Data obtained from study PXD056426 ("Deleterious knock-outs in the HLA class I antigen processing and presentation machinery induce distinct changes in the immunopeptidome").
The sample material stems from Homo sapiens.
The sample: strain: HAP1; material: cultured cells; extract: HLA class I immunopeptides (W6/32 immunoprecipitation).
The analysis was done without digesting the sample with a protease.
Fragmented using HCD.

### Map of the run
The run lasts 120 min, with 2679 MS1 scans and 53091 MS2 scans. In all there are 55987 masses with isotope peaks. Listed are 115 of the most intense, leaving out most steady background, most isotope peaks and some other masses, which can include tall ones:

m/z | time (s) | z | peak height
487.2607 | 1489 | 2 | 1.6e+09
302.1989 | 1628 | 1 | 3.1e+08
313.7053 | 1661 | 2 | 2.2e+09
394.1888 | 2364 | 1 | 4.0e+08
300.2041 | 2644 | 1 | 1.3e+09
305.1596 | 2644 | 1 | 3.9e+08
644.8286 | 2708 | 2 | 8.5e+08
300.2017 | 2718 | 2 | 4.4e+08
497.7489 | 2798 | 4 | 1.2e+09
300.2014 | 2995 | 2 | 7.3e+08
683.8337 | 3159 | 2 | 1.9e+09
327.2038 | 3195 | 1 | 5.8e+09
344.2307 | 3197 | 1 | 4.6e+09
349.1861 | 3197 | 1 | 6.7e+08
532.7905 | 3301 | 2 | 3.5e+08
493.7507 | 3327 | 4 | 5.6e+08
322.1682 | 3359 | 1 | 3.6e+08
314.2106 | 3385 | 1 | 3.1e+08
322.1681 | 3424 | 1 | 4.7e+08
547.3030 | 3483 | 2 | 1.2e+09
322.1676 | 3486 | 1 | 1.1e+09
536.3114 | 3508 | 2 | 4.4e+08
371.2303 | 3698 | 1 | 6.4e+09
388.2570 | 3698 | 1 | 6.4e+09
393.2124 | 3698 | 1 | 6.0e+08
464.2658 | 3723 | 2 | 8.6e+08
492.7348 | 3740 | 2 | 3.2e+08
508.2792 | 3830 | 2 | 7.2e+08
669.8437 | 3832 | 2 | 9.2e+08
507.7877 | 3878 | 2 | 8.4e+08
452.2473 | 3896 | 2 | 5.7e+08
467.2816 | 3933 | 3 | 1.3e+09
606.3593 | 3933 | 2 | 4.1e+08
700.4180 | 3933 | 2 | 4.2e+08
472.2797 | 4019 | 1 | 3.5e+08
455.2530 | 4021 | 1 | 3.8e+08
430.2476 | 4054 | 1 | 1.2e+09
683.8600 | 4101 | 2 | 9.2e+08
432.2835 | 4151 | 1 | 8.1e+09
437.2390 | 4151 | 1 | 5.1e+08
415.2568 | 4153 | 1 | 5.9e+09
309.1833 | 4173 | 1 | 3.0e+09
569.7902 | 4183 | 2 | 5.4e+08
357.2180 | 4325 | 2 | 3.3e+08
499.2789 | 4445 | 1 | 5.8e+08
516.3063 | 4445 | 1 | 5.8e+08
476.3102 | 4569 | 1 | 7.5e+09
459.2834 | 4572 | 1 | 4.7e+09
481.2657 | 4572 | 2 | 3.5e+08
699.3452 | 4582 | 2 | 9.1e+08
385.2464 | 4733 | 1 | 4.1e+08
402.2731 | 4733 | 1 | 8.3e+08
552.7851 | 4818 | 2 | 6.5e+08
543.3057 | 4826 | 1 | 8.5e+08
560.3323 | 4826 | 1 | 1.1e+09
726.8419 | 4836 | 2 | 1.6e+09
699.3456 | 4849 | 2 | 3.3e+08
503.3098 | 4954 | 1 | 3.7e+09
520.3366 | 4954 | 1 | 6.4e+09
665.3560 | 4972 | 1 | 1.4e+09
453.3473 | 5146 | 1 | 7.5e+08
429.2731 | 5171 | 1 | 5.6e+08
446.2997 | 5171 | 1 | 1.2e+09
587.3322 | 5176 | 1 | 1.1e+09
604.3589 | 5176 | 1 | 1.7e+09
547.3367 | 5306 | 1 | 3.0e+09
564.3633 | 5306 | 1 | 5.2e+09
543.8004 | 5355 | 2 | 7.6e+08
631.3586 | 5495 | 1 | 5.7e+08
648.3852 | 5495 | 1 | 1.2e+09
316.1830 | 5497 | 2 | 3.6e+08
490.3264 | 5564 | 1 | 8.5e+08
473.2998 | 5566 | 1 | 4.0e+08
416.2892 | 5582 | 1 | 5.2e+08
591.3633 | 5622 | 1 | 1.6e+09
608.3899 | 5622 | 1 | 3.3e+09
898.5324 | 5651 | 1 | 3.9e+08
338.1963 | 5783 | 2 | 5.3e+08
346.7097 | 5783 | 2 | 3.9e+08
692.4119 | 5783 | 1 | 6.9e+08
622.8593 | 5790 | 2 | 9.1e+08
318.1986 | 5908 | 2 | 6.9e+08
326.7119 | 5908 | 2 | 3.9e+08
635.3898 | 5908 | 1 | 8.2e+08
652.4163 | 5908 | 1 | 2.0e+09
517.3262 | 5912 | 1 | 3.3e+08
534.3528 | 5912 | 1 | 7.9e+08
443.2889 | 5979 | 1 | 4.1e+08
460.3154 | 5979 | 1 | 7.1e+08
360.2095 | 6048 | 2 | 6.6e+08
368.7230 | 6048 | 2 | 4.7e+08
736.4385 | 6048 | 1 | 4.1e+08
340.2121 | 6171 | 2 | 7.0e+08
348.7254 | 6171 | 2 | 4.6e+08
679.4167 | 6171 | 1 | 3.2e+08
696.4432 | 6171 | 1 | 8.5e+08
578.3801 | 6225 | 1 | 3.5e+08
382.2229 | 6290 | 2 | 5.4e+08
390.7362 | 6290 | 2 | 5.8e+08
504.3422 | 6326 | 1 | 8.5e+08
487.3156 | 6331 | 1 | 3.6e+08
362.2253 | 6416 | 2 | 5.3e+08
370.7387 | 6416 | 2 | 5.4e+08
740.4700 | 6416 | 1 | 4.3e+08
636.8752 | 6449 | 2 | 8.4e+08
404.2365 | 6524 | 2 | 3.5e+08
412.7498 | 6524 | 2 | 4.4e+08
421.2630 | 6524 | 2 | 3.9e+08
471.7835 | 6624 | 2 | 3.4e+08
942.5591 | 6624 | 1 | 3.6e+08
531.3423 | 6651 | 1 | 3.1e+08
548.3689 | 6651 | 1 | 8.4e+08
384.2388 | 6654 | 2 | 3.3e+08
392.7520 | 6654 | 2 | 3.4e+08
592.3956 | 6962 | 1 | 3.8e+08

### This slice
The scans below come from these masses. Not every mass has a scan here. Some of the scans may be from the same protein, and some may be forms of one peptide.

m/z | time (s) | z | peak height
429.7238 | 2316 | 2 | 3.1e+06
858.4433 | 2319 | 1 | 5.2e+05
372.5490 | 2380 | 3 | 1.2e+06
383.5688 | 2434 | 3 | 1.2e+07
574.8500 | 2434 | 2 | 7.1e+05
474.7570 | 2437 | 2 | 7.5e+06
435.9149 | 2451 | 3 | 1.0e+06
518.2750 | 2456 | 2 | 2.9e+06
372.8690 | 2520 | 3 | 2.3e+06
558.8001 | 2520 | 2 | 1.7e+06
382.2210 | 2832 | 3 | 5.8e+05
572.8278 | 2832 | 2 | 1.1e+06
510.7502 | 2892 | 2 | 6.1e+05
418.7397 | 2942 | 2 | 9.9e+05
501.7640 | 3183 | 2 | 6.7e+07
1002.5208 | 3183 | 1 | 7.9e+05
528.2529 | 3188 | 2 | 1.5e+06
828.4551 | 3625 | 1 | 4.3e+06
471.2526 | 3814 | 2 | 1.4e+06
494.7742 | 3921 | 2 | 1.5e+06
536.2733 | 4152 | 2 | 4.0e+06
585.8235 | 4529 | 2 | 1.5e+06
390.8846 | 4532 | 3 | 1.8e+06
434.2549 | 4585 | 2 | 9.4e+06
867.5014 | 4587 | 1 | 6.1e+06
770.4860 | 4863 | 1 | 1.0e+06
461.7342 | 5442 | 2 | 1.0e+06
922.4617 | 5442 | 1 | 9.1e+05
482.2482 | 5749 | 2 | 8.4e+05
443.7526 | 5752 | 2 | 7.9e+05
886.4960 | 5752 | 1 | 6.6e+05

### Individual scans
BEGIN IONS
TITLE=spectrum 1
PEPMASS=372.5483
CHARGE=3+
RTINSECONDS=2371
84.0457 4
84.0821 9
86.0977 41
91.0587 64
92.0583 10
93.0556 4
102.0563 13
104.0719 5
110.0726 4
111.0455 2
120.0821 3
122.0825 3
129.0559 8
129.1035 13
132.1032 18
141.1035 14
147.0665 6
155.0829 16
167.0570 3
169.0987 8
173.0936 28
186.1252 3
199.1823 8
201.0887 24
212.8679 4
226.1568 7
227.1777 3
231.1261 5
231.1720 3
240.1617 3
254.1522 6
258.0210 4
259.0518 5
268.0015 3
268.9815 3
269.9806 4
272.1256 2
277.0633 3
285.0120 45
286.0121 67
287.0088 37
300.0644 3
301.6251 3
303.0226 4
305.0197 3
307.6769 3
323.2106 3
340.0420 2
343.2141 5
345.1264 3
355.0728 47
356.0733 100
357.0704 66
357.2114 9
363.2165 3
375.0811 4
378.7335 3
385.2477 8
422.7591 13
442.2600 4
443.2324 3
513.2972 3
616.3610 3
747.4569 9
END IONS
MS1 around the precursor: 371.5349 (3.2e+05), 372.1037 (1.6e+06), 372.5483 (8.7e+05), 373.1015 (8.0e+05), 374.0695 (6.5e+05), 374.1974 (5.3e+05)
Interpretation: AEAPPKHPGVL (prob. 99%)
Marked peaks:
  86.0977 imm. L/I
  173.0936 a2
  201.0887 b2
  132.1032 y1
  102.0563 imm. E
  422.7591 y8^2
  747.4569 y7
  84.0821 imm. K-NH3
  385.2477 y4
  110.0726 imm. H
  84.0457 imm. E-H2O
  443.2324 b9^2
  231.1720 y2
  272.1256 b3

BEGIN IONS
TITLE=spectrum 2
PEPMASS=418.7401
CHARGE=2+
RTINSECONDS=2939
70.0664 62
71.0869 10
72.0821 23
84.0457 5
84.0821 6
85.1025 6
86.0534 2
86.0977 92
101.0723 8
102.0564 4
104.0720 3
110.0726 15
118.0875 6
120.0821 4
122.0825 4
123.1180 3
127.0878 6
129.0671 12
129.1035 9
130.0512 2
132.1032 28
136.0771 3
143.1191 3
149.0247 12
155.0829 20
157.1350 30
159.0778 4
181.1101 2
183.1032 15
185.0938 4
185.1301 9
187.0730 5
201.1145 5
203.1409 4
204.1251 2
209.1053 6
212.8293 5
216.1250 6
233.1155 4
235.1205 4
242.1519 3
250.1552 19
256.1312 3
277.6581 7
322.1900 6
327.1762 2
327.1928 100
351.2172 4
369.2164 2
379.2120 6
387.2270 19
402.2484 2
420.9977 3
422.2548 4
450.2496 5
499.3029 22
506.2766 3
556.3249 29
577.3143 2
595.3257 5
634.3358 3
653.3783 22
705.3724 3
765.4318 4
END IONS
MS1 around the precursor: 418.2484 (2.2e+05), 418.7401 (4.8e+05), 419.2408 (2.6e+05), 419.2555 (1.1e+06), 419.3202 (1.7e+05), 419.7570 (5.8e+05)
Interpretation: AGIAHPSAL (prob. 99%)
Marked peaks:
  86.0977 imm. L/I
  70.0664 imm. P
  132.1032 y1
  387.2270 y4
  110.0726 imm. H
  129.0671 b2
  185.1301 y2-H2O
  101.0723 a2
  379.2120 internal GIAH
  322.1900 internal IAH
  450.2496 b5
  595.3257 y6
  203.1409 y2
  765.4318 y8
  422.2548 a5
  634.3358 b7
  256.1312 internal PSA
  705.3724 b8
  506.2766 y5-H2O
  242.1519 b3
  577.3143 y6-H2O
  369.2164 y4-H2O

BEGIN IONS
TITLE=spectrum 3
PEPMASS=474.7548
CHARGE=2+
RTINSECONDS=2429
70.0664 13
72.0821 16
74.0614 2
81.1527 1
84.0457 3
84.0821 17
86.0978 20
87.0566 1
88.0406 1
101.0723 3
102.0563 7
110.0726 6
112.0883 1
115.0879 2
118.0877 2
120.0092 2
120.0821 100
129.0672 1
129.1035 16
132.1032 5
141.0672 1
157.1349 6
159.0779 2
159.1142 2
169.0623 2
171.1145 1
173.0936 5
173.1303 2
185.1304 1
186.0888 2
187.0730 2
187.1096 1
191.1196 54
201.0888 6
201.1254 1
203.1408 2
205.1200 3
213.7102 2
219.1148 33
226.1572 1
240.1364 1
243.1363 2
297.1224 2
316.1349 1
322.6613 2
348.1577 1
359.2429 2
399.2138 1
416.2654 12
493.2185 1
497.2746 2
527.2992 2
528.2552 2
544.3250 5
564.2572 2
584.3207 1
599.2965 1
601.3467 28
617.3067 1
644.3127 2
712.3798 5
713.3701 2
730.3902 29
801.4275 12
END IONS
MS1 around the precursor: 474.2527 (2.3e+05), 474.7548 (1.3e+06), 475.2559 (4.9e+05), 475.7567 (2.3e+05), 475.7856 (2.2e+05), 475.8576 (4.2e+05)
Interpretation: FAEGQGRAL (prob. 99%)
Marked peaks:
  120.0821 imm. F
  191.1196 a2
  219.1148 b2
  730.3902 y7
  601.3467 y6
  86.0978 imm. L/I
  416.2654 y4
  801.4275 y8
  102.0563 imm. E
  201.0888 internal AE
  712.3798 y7-H2O
  132.1032 y1
  173.0936 internal AE-CO
  544.3250 y5
  101.0723 imm. Q
  84.0457 imm. E-H2O
  187.0730 internal EG
  169.0623 internal EG-H2O
  527.2992 y5-NH3
  203.1408 y2
  359.2429 y3
  186.0888 internal GQ
  159.0779 internal EG-CO
  713.3701 y7-NH3
  348.1577 b3
  185.1304 y2-H2O
  112.0883 imm. R-NH3
  584.3207 y6-NH3
  399.2138 internal GQGR

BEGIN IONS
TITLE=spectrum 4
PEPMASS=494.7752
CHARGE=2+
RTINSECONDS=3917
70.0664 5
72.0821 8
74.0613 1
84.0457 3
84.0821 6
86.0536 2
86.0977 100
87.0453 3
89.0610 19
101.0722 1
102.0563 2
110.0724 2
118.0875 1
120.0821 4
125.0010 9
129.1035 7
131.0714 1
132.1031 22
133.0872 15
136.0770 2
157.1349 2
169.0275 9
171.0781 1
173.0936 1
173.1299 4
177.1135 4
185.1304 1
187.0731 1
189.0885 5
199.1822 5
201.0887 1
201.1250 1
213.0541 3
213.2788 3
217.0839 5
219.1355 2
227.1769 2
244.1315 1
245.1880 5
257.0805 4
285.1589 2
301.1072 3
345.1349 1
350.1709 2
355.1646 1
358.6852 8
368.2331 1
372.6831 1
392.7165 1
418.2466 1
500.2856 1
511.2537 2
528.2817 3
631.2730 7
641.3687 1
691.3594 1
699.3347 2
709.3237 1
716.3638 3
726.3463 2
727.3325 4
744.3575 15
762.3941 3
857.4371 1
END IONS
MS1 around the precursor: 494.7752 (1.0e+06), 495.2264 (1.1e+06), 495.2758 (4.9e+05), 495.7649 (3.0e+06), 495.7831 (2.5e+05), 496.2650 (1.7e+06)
Interpretation: SEDKGNLLL (prob. 70%) or TDKDNGILL (prob. 30%)
Marked peaks (top candidate):
  86.0977 imm. L/I
  132.1031 y1
  744.3575 b7
  631.2730 b6
  84.0821 imm. K-NH3
  189.0885 a2
  217.0839 b2
  245.1880 y2
  727.3325 b7-NH3
  84.0457 imm. E-H2O
  716.3638 a7
  227.1769 y2-H2O
  102.0563 imm. E
  285.1589 internal GNL
  726.3463 b7-H2O
  857.4371 b8
  244.1315 internal DK
  372.6831 b7^2

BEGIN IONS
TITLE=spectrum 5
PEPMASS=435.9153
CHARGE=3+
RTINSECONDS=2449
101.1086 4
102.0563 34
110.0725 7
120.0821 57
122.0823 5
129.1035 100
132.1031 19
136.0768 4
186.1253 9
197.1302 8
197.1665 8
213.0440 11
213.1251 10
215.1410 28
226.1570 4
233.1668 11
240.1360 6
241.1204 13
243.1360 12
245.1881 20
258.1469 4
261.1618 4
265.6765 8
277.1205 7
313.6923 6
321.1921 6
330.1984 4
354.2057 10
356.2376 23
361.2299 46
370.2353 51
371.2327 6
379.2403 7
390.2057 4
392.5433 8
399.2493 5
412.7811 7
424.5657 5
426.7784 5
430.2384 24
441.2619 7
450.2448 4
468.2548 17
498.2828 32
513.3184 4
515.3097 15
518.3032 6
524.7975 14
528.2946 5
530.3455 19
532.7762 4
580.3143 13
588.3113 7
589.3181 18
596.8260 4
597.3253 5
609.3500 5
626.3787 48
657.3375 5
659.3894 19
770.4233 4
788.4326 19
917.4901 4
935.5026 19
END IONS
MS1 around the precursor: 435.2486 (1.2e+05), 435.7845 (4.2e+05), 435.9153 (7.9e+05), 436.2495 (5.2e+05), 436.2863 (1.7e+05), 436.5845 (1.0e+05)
Interpretation: KELFEENRKL (prob. 99%)
Marked peaks:
  120.0821 imm. F
  102.0563 imm. E
  430.2384 precursor-NH3^3
  530.3455 y4
  935.5026 y7
  659.3894 y5
  132.1031 y1
  788.4326 y6
  589.3181 y9^2
  468.2548 y7^2
  524.7975 y8^2
  580.3143 y9-H2O^2
  241.1204 b2-NH3
  354.2057 b3-NH3
  265.6765 y4^2
  518.3032 b4
  321.1921 y5-H2O^2
  371.2327 b3
  240.1360 b2-H2O
  528.2946 internal ENRK
  399.2493 internal NRK
  101.1086 a1
  330.1984 y5^2
  258.1469 b2
  390.2057 internal ELF
  770.4233 y6-H2O
  917.4901 y7-H2O
  513.3184 y4-NH3

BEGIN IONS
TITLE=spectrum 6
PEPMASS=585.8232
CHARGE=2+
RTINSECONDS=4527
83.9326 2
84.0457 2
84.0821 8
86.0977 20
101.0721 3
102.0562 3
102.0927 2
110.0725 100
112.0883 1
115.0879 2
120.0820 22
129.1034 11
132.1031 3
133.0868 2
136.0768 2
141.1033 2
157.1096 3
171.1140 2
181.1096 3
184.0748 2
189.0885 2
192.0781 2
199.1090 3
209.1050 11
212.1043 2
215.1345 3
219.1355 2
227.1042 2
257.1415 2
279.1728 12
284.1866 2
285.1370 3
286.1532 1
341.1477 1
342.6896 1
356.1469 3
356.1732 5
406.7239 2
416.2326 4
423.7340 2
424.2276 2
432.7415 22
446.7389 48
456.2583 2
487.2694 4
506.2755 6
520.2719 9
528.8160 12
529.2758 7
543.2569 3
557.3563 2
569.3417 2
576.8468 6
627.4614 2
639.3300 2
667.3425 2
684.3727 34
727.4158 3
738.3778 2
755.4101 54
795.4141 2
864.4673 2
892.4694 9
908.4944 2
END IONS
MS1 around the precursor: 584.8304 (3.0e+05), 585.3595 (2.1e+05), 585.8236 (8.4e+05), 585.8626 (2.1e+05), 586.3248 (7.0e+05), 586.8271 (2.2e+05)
Interpretation: REAVLDAHFL (prob. 99%)
Marked peaks:
  110.0725 imm. H
  755.4101 b7
  446.7389 b8^2
  684.3727 b6
  120.0820 imm. F
  86.0977 imm. L/I
  279.1728 y2
  209.1050 internal AH
  520.2719 b9^2
  892.4694 b8
  356.1732 internal AHF
  416.2326 y3
  487.2694 y4
  132.1031 y1
  285.1370 internal HF
  181.1096 internal AH-CO
  102.0562 imm. E
  727.4158 a7
  84.0457 imm. E-H2O
  171.1140 internal AV
  456.2583 b4
  569.3417 b5
  667.3425 b6-NH3
  257.1415 internal HF-CO
  738.3778 b7-NH3
  864.4673 a8
  342.6896 b6^2
  286.1532 b2
  112.0883 imm. R-NH3

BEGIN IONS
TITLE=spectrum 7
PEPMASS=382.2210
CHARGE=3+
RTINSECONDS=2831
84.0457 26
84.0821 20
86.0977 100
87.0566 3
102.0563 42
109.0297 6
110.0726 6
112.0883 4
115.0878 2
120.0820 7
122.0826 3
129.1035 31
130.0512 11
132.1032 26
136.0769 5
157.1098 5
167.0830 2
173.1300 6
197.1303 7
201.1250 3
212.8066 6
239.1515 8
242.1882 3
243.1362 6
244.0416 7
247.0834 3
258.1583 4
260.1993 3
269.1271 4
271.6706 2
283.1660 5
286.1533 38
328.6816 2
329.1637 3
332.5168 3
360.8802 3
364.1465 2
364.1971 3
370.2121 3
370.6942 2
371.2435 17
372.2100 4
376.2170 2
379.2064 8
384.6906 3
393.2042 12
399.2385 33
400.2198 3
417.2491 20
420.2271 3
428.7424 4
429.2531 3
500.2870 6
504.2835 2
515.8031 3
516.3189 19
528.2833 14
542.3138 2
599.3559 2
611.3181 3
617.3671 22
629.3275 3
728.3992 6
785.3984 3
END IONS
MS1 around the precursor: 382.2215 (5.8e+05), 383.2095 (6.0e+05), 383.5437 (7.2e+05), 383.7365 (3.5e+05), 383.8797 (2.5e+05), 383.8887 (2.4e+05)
Interpretation: RELETVREL (prob. 99%)
Marked peaks:
  86.0977 imm. L/I
  102.0563 imm. E
  286.1533 b2
  399.2385 b3
  132.1032 y1
  84.0457 imm. E-H2O
  617.3671 y5
  417.2491 y3
  516.3189 y4
  371.2435 a3
  528.2833 b4
  728.3992 b6
  500.2870 a4
  243.1362 y2-H2O
  173.1300 internal TV-CO
  269.1271 b2-NH3
  112.0883 imm. R-NH3
  258.1583 a2
  629.3275 b5
  611.3181 b5-H2O
  201.1250 internal TV
  400.2198 y3-NH3
  376.2170 precursor-H2O^3
  599.3559 y5-H2O

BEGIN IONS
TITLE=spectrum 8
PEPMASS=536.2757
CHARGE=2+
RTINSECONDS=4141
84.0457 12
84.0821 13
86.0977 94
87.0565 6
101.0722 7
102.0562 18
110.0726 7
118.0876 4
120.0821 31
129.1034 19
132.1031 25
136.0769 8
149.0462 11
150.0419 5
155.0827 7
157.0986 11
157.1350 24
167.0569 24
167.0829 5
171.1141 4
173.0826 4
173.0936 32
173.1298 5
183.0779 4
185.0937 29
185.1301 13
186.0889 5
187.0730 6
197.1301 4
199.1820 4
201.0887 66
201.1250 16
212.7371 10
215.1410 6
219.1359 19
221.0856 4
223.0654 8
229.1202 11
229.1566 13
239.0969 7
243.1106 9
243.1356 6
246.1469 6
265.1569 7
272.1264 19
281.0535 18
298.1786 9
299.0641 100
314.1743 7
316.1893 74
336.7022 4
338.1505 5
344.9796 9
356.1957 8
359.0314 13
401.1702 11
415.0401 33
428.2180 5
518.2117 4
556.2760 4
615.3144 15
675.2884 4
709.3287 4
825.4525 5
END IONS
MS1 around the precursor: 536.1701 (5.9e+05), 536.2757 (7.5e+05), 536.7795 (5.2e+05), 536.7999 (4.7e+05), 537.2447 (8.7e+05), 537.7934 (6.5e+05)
Interpretation: AEAELGGQPSL (prob. 99%)
Marked peaks:
  86.0977 imm. L/I
  316.1893 y3
  201.0887 b2
  173.0936 a2
  132.1031 y1
  219.1359 y2
  272.1264 b3
  102.0562 imm. E
  201.1250 y2-H2O
  84.0457 imm. E-H2O
  401.1702 b4
  243.1106 internal GGQ
  298.1786 y3-H2O
  356.1957 internal LGGQ
  101.0722 imm. Q
  314.1743 internal AEL
  183.0779 b2-H2O

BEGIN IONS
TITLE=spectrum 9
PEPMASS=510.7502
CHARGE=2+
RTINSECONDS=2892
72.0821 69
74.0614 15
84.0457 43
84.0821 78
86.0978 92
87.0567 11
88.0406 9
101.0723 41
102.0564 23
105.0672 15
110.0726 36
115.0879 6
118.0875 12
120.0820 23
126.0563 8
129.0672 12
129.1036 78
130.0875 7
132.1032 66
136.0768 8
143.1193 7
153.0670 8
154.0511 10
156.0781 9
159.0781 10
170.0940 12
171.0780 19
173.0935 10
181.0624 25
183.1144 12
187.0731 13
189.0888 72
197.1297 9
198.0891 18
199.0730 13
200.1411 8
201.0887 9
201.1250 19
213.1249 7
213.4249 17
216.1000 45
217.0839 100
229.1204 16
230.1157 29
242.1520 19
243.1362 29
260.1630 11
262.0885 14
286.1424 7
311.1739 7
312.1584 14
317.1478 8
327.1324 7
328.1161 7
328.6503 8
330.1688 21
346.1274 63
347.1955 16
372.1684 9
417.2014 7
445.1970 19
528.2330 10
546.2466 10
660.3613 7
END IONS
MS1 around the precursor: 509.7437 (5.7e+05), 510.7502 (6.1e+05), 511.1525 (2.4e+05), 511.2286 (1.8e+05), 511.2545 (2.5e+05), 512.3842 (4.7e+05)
Interpretation: SEEVTQSQL (prob. 99%)
Marked peaks:
  217.0839 b2
  86.0978 imm. L/I
  189.0888 a2
  72.0821 imm. V
  132.1032 y1
  346.1274 b3
  216.1000 internal QS
  84.0457 imm. E-H2O
  101.0723 imm. Q
  230.1157 internal TQ
  243.1362 y2-NH3
  102.0564 imm. E
  330.1688 y3-NH3
  445.1970 b4
  242.1520 y2-H2O
  201.1250 internal VT
  198.0891 internal QS-H2O
  347.1955 y3
  229.1204 internal EV
  74.0614 imm. T
  199.0730 b2-H2O
  183.1144 internal VT-H2O
  260.1630 y2
  546.2466 b5
  528.2330 b5-H2O
  317.1478 internal TQS
  328.1161 b3-H2O
  417.2014 a4

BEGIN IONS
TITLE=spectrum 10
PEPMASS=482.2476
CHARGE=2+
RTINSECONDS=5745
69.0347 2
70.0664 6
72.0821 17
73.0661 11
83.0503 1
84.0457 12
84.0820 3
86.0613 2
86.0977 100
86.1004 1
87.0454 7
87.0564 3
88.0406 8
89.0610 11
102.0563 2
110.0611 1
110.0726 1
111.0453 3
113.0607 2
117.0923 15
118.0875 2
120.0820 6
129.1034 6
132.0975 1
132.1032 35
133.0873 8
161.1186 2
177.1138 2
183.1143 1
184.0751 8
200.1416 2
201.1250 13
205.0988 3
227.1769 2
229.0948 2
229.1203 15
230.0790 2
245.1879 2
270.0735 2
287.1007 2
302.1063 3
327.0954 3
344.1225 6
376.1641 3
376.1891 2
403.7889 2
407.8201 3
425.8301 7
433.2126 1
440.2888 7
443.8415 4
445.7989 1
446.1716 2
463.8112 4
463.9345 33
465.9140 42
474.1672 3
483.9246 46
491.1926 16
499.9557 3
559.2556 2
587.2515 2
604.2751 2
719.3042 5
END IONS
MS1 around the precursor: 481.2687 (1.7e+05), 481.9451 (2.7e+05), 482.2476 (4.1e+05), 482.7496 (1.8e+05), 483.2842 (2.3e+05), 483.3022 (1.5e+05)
Interpretation: VEFGGNDLL (prob. 99%)
Marked peaks:
  86.0977 imm. L/I
  132.1032 y1
  72.0821 imm. V
  229.1203 b2
  201.1250 a2
  84.0457 imm. E-H2O
  88.0406 imm. D
  344.1225 internal GGND
  120.0820 imm. F
  719.3042 b7
  87.0564 imm. N
  376.1641 internal FGGN
  376.1891 b3
  587.2515 b6-NH3
  227.1769 y2-H2O
  102.0563 imm. E
  604.2751 b6
  287.1007 internal GND
  229.0948 internal GGN
  245.1879 y2
  433.2126 b4

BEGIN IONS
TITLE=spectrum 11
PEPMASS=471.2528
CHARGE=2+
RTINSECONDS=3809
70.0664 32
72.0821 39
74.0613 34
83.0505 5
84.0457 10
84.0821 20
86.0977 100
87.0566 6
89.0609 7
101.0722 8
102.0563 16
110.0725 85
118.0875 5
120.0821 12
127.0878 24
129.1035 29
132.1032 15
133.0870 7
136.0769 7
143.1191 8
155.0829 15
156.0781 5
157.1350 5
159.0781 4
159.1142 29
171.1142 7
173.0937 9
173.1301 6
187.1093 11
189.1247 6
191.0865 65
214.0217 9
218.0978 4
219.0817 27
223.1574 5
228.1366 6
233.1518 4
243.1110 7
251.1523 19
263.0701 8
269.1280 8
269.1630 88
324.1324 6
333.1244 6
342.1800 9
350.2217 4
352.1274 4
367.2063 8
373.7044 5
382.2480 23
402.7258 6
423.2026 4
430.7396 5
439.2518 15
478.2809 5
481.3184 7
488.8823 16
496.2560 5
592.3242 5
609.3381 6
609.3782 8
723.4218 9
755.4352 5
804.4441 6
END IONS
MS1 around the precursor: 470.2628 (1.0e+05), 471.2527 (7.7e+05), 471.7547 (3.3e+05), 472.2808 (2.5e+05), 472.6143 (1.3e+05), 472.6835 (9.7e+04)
Interpretation: M(+15.99)ANGAVIHL (prob. 99%)
Marked peaks:
  86.0977 imm. L/I
  269.1630 y2
  110.0725 imm. H
  191.0865 a2
  72.0821 imm. V
  219.0817 b2
  382.2480 y3
  251.1523 y2-H2O
  439.2518 precursor-CH4SO^2
  132.1032 y1
  155.0829 b2-CH4SO
  342.1800 internal NGAV
  723.4218 y7
  143.1191 internal AV-CO
  609.3782 y6
  269.1280 b3-CH4SO
  171.1142 internal AV
  243.1110 internal ANG
  481.3184 y4
  333.1244 b3
  87.0566 imm. N
  609.3381 b7-CH4SO
  228.1366 internal GAV
  496.2560 b6-CH4SO
  350.2217 internal VIH

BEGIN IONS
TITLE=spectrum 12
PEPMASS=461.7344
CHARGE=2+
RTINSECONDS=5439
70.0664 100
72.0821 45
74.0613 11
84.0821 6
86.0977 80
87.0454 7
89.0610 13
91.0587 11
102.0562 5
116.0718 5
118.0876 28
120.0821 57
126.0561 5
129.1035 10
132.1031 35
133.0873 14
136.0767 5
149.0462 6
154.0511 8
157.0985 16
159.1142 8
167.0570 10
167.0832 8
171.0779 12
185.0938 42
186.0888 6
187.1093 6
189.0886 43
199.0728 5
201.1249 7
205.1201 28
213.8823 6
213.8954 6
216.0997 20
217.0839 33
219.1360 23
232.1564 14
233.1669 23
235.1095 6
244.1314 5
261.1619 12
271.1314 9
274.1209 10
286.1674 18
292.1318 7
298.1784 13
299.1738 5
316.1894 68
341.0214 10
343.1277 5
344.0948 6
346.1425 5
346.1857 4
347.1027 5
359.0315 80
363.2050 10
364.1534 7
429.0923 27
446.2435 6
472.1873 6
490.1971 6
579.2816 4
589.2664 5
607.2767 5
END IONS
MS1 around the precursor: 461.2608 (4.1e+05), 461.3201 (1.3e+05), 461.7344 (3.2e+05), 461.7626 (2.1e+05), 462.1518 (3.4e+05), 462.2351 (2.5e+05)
Interpretation: SEFSGVPSL (prob. 98%)
Marked peaks:
  70.0664 imm. P
  86.0977 imm. L/I
  316.1894 y3
  120.0821 imm. F
  72.0821 imm. V
  189.0886 a2
  185.0938 internal PS
  132.1031 y1
  217.0839 b2
  219.1360 y2
  157.0985 internal GV
  298.1784 y3-H2O
  274.1209 internal FSG-H2O
  129.1035 internal GV-CO
  167.0832 internal PS-H2O
  292.1318 internal FSG
  201.1249 y2-H2O
  364.1534 b3
  235.1095 internal FS
  490.1971 b5-H2O
  102.0562 imm. E
  346.1425 b3-H2O
  607.2767 b6
  244.1314 internal SGV
  589.2664 b6-H2O
  199.0728 b2-H2O
  579.2816 a6

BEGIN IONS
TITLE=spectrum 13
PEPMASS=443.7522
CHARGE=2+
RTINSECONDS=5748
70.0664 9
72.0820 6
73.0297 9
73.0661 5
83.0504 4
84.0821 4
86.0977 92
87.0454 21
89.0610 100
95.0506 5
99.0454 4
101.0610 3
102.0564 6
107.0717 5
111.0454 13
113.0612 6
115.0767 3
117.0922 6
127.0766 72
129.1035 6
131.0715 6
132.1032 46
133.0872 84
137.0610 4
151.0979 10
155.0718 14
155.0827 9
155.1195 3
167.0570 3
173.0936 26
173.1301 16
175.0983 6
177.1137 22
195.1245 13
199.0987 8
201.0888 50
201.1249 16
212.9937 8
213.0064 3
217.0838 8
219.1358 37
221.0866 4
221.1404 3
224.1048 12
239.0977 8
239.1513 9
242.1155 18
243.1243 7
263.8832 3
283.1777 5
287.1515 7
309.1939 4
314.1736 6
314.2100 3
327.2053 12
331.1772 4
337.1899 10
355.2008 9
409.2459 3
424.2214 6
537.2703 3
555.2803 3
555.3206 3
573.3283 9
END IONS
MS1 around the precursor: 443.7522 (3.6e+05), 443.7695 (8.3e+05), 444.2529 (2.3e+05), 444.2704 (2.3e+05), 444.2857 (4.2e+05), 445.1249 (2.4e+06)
Interpretation: AELPGSLSL (prob. 99%)
Marked peaks:
  86.0977 imm. L/I
  201.0888 b2
  132.1032 y1
  219.1358 y2
  173.0936 a2
  242.1155 internal PGS
  201.1249 y2-H2O
  224.1048 internal PGS-H2O
  70.0664 imm. P
  355.2008 internal LPGS
  573.3283 y6
  102.0564 imm. E
  314.1736 b3
  537.2703 b6-H2O
  555.2803 b6
  555.3206 y6-H2O
  314.2100 y3-H2O

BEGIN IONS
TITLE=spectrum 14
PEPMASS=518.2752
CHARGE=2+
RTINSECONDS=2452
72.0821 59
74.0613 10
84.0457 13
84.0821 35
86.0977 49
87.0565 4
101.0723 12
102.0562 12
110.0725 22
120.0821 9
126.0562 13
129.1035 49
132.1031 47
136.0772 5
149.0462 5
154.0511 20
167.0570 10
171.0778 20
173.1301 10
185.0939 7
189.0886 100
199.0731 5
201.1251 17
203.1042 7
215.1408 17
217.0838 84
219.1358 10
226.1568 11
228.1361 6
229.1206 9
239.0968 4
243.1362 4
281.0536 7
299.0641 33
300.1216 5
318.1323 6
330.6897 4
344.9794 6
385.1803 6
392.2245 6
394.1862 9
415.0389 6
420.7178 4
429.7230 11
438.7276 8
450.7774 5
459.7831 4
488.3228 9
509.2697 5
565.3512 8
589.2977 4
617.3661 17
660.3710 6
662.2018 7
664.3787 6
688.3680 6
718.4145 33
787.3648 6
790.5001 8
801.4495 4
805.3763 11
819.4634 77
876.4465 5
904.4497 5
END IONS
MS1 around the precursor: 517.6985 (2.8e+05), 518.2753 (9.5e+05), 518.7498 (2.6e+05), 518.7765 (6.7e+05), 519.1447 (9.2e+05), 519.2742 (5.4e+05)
Interpretation: SETTERTVL (prob. 99%)
Marked peaks:
  189.0886 a2
  217.0838 b2
  819.4634 y7
  72.0821 imm. V
  86.0977 imm. L/I
  132.1031 y1
  718.4145 y6
  617.3661 y5
  201.1251 internal TV
  84.0457 imm. E-H2O
  102.0562 imm. E
  805.3763 b7
  173.1301 internal TV-CO
  74.0613 imm. T
  394.1862 b7-H2O^2
  488.3228 y4
  185.0939 internal TT-H2O
  203.1042 internal TT
  787.3648 b7-H2O
  318.1323 b3
  509.2697 precursor-H2O^2
  904.4497 b8
  199.0731 b2-H2O
  300.1216 b3-H2O
  876.4465 a8
  801.4495 y7-H2O

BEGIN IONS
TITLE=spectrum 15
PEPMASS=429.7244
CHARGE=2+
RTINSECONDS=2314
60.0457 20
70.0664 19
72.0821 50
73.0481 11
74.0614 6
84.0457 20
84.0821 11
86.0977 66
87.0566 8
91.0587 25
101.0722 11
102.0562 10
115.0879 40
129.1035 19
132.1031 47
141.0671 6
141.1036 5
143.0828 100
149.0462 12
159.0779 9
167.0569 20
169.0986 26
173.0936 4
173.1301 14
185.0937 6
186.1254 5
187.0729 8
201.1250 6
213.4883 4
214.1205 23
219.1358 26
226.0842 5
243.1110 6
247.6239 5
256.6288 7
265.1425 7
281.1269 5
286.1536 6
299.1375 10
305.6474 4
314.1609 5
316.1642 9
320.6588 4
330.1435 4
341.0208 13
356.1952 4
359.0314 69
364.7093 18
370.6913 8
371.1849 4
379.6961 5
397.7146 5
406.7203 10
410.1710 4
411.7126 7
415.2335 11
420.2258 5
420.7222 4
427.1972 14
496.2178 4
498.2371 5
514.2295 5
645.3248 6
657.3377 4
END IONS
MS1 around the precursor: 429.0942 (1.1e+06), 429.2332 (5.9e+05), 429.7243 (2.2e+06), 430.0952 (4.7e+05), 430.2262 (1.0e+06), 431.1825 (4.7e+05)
Interpretation: AAAPSNQSL (prob. 90%) or AAAGAGGSPSL (prob. 5%)
Marked peaks (top candidate):
  143.0828 b2
  86.0977 imm. L/I
  132.1031 y1
  115.0879 a2
  219.1358 y2
  214.1205 b3
  84.0457 imm. Q-NH3
  60.0457 imm. S
  70.0664 imm. P
  427.1972 internal PSNQ
  101.0722 imm. Q
  299.1375 internal PSN
  87.0566 imm. N
  201.1250 y2-H2O
  645.3248 y6
  514.2295 internal PSNQS
  186.1254 a3
  281.1269 internal PSN-H2O
  420.7222 precursor-H2O^2
  330.1435 internal SNQ

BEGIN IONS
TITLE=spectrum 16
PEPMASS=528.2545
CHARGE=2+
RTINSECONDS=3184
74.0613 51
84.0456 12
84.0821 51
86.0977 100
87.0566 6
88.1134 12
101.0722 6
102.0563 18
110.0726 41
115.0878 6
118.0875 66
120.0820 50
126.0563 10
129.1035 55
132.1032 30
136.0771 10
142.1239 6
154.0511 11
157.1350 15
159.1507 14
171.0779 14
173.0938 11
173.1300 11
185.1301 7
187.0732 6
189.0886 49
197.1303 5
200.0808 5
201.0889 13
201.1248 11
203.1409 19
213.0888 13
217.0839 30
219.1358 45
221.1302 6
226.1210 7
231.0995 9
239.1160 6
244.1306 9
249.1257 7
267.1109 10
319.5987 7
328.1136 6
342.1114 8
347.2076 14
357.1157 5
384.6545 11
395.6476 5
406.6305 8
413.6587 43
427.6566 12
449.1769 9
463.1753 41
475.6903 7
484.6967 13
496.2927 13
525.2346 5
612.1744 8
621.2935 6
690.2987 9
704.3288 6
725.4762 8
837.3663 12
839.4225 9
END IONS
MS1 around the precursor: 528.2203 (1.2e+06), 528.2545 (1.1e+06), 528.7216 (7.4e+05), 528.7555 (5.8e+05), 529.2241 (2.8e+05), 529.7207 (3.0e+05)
Interpretation: SEDKTEFTV (prob. 99%)
Marked peaks:
  118.0875 y1
  84.0821 imm. K-NH3
  74.0613 imm. T
  120.0820 imm. F
  189.0886 a2
  219.1358 y2
  217.0839 b2
  102.0563 imm. E
  84.0456 imm. E-H2O
  837.3663 b7
  201.1248 y2-H2O
  690.2987 b6
  839.4225 y7

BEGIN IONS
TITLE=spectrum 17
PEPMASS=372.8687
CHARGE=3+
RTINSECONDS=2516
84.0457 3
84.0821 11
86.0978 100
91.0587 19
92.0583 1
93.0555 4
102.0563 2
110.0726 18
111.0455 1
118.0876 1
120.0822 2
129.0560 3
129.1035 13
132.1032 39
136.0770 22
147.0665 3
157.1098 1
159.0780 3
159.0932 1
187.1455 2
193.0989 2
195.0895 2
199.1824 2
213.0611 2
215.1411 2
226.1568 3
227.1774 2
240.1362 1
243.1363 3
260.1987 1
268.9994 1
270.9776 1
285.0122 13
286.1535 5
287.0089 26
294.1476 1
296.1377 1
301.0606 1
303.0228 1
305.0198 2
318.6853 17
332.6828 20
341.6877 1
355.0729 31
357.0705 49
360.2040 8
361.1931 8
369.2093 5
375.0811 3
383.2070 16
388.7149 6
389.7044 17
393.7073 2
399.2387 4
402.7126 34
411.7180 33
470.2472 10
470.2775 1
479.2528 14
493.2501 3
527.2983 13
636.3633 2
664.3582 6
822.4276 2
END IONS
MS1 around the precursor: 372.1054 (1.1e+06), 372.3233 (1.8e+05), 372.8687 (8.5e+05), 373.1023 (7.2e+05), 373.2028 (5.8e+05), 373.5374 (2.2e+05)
Interpretation: RELAGHTGYL (prob. 99%)
Marked peaks:
  86.0978 imm. L/I
  132.1032 y1
  402.7126 b8-H2O^2
  411.7180 b8^2
  136.0770 imm. Y
  332.6828 b6^2
  110.0726 imm. H
  383.2070 b7^2
  527.2983 b5
  664.3582 b6
  286.1535 b2
  399.2387 b3
  159.0780 internal TG
  493.2501 b9^2
  243.1363 internal EL
  84.0457 imm. E-H2O
  102.0563 imm. E
  215.1411 internal EL-CO
  822.4276 b8
  195.0895 internal GH
  636.3633 a6
  470.2775 b4
  296.1377 internal GHT

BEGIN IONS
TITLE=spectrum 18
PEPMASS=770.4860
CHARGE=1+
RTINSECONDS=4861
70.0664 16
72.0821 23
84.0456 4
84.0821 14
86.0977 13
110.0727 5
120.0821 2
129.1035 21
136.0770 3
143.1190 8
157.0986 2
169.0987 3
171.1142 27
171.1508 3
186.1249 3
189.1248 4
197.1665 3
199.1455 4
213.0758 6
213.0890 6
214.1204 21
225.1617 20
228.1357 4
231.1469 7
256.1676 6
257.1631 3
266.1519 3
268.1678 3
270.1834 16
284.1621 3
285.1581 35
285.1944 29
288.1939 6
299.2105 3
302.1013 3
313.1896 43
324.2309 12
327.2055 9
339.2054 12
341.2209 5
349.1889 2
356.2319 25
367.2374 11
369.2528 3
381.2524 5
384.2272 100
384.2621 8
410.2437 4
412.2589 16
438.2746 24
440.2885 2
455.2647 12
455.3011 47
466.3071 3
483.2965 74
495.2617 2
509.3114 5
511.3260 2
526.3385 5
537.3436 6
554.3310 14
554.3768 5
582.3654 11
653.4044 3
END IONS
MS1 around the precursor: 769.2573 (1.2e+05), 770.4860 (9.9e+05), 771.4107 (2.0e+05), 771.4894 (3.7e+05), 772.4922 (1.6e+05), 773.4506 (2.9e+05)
Interpretation: VVGAGVVGL (prob. 65%) or VVGGLGVAV (prob. 10%) or GVVAGVVAV (prob. 10%)
Marked peaks (top candidate):
  384.2272 b5
  483.2965 b6
  455.3011 a6
  313.1896 internal GVVG
  285.1581 internal VGAG
  171.1142 y2-H2O
  356.2319 a5
  72.0821 imm. V
  270.1834 y3-H2O
  86.0977 imm. L/I
  582.3654 b7
  327.2055 b4
  256.1676 b3
  288.1939 y3
  554.3768 a7
  189.1248 y2
  199.1455 b2
  228.1357 internal VGA
  299.2105 a4
  171.1508 a2
  369.2528 y4-H2O

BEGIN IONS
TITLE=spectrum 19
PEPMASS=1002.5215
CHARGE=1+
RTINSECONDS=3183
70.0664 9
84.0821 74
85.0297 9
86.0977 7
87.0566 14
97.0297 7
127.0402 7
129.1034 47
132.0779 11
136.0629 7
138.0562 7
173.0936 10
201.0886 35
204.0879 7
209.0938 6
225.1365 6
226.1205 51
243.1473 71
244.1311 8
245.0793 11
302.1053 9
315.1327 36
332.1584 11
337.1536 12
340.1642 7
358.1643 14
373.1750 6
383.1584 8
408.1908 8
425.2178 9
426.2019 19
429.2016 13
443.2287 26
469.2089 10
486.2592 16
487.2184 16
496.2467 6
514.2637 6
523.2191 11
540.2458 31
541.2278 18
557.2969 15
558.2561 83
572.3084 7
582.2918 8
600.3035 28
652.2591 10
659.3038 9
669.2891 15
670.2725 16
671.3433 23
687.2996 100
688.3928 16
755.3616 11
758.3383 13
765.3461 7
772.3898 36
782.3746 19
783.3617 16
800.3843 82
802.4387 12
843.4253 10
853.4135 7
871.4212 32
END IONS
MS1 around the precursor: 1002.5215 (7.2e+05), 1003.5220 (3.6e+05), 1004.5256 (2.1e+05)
Interpretation: AENKDEIAL (prob. 99%)
Marked peaks:
  687.2996 b6
  558.2561 b5
  800.3843 b7
  84.0821 imm. K-NH3
  243.1473 internal NK
  772.3898 a7
  315.1327 b3
  201.0886 b2
  871.4212 b8
  540.2458 b5-H2O
  443.2287 b4
  426.2019 b4-NH3
  782.3746 b7-H2O
  541.2278 b5-NH3
  487.2184 internal ENKD
  688.3928 y6
  783.3617 b7-NH3
  670.2725 b6-NH3
  486.2592 internal KDEI
  669.2891 b6-H2O
  358.1643 internal DEI
  87.0566 imm. N
  429.2016 internal DEIA
  802.4387 y7
  245.0793 internal DE
  843.4253 a8
  173.0936 a2
  659.3038 a6
  425.2178 b4-H2O
  244.1311 internal KD
  853.4135 b8-H2O
  86.0977 imm. L/I
  373.1750 internal KDE

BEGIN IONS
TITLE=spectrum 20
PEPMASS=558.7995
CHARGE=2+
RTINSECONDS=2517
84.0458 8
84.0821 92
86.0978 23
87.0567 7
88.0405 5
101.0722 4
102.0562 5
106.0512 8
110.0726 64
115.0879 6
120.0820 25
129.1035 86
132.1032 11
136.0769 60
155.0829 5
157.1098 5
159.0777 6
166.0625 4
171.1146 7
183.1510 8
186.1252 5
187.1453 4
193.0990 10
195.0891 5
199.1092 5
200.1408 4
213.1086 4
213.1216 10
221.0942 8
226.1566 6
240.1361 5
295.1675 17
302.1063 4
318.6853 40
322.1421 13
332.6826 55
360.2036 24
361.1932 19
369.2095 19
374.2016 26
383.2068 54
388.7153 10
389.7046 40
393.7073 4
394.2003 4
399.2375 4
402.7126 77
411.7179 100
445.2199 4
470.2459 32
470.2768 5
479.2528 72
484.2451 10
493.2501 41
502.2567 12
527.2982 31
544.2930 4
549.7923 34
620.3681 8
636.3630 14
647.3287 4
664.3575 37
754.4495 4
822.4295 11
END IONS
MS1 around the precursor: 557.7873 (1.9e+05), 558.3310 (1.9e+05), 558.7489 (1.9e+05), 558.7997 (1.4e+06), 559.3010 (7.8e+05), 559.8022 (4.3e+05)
The same neutral mass as scan 17, in a different charge state and at about the same time. The peaks in common include that scan's b5, b6, b6^2, b7^2, b8, b8^2, b9^2 and y1.
Interpretation: RELAGHTGYL (prob. 99%)
Marked peaks:
  411.7179 b8^2
  402.7126 b8-H2O^2
  110.0726 imm. H
  136.0769 imm. Y
  332.6826 b6^2
  383.2068 b7^2
  493.2501 b9^2
  664.3575 b6
  549.7923 precursor-H2O^2
  527.2982 b5
  374.2016 b7-H2O^2
  86.0978 imm. L/I
  295.1675 y2
  636.3630 a6
  322.1421 internal TGY
  822.4295 b8
  132.1032 y1
  193.0990 internal GY-CO
  484.2451 b9-H2O^2
  84.0458 imm. E-H2O
  221.0942 internal GY
  159.0777 internal TG
  195.0891 internal GH
  470.2768 b4
  102.0562 imm. E
  399.2375 b3

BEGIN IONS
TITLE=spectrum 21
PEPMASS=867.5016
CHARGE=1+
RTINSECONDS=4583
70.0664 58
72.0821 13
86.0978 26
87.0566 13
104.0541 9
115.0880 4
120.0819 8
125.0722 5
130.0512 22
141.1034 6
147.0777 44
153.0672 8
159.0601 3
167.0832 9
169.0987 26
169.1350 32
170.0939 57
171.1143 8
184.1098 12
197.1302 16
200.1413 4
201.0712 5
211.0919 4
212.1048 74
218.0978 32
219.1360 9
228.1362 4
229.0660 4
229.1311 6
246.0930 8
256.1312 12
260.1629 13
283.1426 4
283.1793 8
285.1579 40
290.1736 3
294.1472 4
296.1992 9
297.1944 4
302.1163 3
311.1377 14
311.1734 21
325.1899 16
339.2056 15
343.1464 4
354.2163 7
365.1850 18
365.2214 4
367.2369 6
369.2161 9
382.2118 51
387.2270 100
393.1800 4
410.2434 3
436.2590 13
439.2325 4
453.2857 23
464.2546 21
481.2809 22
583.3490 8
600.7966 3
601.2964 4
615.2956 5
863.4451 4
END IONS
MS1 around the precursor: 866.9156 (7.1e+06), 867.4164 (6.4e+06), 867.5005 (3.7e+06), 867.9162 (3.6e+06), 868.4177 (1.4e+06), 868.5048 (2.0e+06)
Interpretation: VANPVPASL (prob. 99%)
Marked peaks:
  387.2270 y4
  70.0664 imm. P
  382.2118 b4
  285.1579 b3
  86.0978 imm. L/I
  453.2857 a5
  481.2809 b5
  464.2546 b5-NH3
  311.1734 internal NPV
  365.1850 b4-NH3
  87.0566 imm. N
  72.0821 imm. V
  256.1312 internal PAS
  219.1360 y2
  369.2161 y4-H2O
  583.3490 y6
  171.1143 b2
  354.2163 a4
  283.1426 internal ANP
  365.2214 internal PVPA
  290.1736 y3

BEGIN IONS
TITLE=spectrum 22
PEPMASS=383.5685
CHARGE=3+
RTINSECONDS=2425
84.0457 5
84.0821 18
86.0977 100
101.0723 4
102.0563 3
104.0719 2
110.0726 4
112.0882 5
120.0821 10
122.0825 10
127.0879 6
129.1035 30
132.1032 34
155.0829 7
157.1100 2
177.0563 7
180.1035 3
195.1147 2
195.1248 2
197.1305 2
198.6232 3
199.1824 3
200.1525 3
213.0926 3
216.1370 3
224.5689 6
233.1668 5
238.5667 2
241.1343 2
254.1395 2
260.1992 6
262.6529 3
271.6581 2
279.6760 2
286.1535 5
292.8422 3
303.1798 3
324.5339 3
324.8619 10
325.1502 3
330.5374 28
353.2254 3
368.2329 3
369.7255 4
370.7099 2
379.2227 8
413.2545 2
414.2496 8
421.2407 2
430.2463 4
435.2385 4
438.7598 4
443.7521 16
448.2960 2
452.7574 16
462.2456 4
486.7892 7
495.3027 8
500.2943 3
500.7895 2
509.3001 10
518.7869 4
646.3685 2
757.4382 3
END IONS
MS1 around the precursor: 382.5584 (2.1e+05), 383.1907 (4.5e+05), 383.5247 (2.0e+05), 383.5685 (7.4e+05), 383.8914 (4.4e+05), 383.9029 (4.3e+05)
Interpretation: REKQSKFIL (prob. 99%)
Marked peaks:
  86.0977 imm. L/I
  132.1032 y1
  84.0821 imm. K-NH3
  452.7574 b7^2
  443.7521 b7-H2O^2
  120.0821 imm. F
  509.3001 b8^2
  379.2227 b6^2
  414.2496 b3
  286.1535 b2
  84.0457 imm. E-H2O
  112.0882 imm. R-NH3
  101.0723 imm. Q
  757.4382 b6
  262.6529 b4-H2O^2
  102.0563 imm. E
  216.1370 internal SK
  500.2943 b8-H2O^2
  198.6232 b3-H2O^2
  271.6581 b4^2
  370.7099 b6-NH3^2
  500.7895 b8-NH3^2

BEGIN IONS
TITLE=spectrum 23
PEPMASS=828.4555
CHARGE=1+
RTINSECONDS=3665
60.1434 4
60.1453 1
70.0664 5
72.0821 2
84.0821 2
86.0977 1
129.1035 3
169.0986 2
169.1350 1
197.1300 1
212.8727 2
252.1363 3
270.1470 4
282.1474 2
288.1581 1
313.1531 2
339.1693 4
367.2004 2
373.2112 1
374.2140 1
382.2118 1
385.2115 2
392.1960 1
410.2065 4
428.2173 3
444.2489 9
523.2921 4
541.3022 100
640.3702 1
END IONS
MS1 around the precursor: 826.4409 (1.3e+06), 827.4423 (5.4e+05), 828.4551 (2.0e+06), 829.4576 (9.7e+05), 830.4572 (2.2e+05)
Interpretation: TSVPPGSAL (prob. 90%)
Marked peaks:
  541.3022 y6
  444.2489 y5
  70.0664 imm. P
  410.2065 internal PPGSA
  523.2921 y6-H2O
  339.1693 internal PPGS
  252.1363 internal PPG
  72.0821 imm. V
  367.2004 b4-H2O
  313.1531 internal PGSA
  385.2115 b4
  197.1300 internal VP
  640.3702 y7
  288.1581 b3
  169.1350 internal VP-CO
  86.0977 imm. L/I

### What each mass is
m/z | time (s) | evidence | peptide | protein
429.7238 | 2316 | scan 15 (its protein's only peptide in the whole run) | AAAPSNQSL | TOM1L1 (rests on one peptide)
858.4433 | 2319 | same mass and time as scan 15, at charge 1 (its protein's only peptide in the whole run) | AAAPSNQSL | TOM1L1 (rests on one peptide)
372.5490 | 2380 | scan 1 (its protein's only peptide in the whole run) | AEAPPKHPGVL | BAG3 (rests on one peptide)
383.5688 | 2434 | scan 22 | REKQSKFIL | AURKA
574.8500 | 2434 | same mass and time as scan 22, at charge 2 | REKQSKFIL | AURKA
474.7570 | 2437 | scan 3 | FAEGQGRAL | PIEZO1
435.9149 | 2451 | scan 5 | KELFEENRKL | TASOR
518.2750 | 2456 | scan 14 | SETTERTVL | TASOR
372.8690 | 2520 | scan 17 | RELAGHTGYL | GNB1
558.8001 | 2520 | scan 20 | RELAGHTGYL | GNB1
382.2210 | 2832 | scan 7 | RELETVREL | TLN1
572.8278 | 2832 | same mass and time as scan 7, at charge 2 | RELETVREL | TLN1
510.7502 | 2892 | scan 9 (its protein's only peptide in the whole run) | SEEVTQSQL | TGS1 (rests on one peptide)
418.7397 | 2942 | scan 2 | AGIAHPSAL | PIEZO1
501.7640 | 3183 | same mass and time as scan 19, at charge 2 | AENKDEIAL | XRCC5
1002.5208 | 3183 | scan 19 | AENKDEIAL | XRCC5
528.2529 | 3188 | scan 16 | SEDKTEFTV | AARS1
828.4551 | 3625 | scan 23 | TSVPPGSAL | SETD2
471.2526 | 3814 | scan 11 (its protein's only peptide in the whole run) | M(+15.99)ANGAVIHL | SF3A1 (rests on one peptide)
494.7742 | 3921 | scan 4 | SEDKGNLLL (uncertain) | UBR4, if the peptide is right
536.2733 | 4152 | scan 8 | AEAELGGQPSL | PLEKHG4
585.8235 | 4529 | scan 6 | REAVLDAHFL | NSMCE4A
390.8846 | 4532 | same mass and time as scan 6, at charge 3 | REAVLDAHFL | NSMCE4A
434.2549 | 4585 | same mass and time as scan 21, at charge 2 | VANPVPASL | BCORL1
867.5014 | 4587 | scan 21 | VANPVPASL | BCORL1
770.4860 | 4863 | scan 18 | VVGAGVVGL (uncertain) | -
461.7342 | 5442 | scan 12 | SEFSGVPSL | BCORL1
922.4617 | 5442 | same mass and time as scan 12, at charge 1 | SEFSGVPSL | BCORL1
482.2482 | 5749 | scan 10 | VEFGGNDLL | UBR4
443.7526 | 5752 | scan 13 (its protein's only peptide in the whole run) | AELPGSLSL | PLAGL2 (rests on one peptide)
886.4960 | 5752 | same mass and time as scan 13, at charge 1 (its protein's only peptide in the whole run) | AELPGSLSL | PLAGL2 (rests on one peptide)

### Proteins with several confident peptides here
- Scans 2 and 3: 2 peptides of Piezo-type mechanosensitive ion channel component 1 (PIEZO1, Q92508). These scans cover residues 211-219 and 1665-1673 of its 2521 residues.
- Scans 5 and 14: 2 peptides of Protein TASOR (TASOR, Q9UK61). These scans cover residues 620-629 and 1014-1022 of its 1670 residues.
- Scans 12 and 21: 2 peptides of BCL-6 corepressor-like protein 1 (BCORL1, Q5H9F3). These scans cover residues 720-728 and 867-875 of its 1785 residues.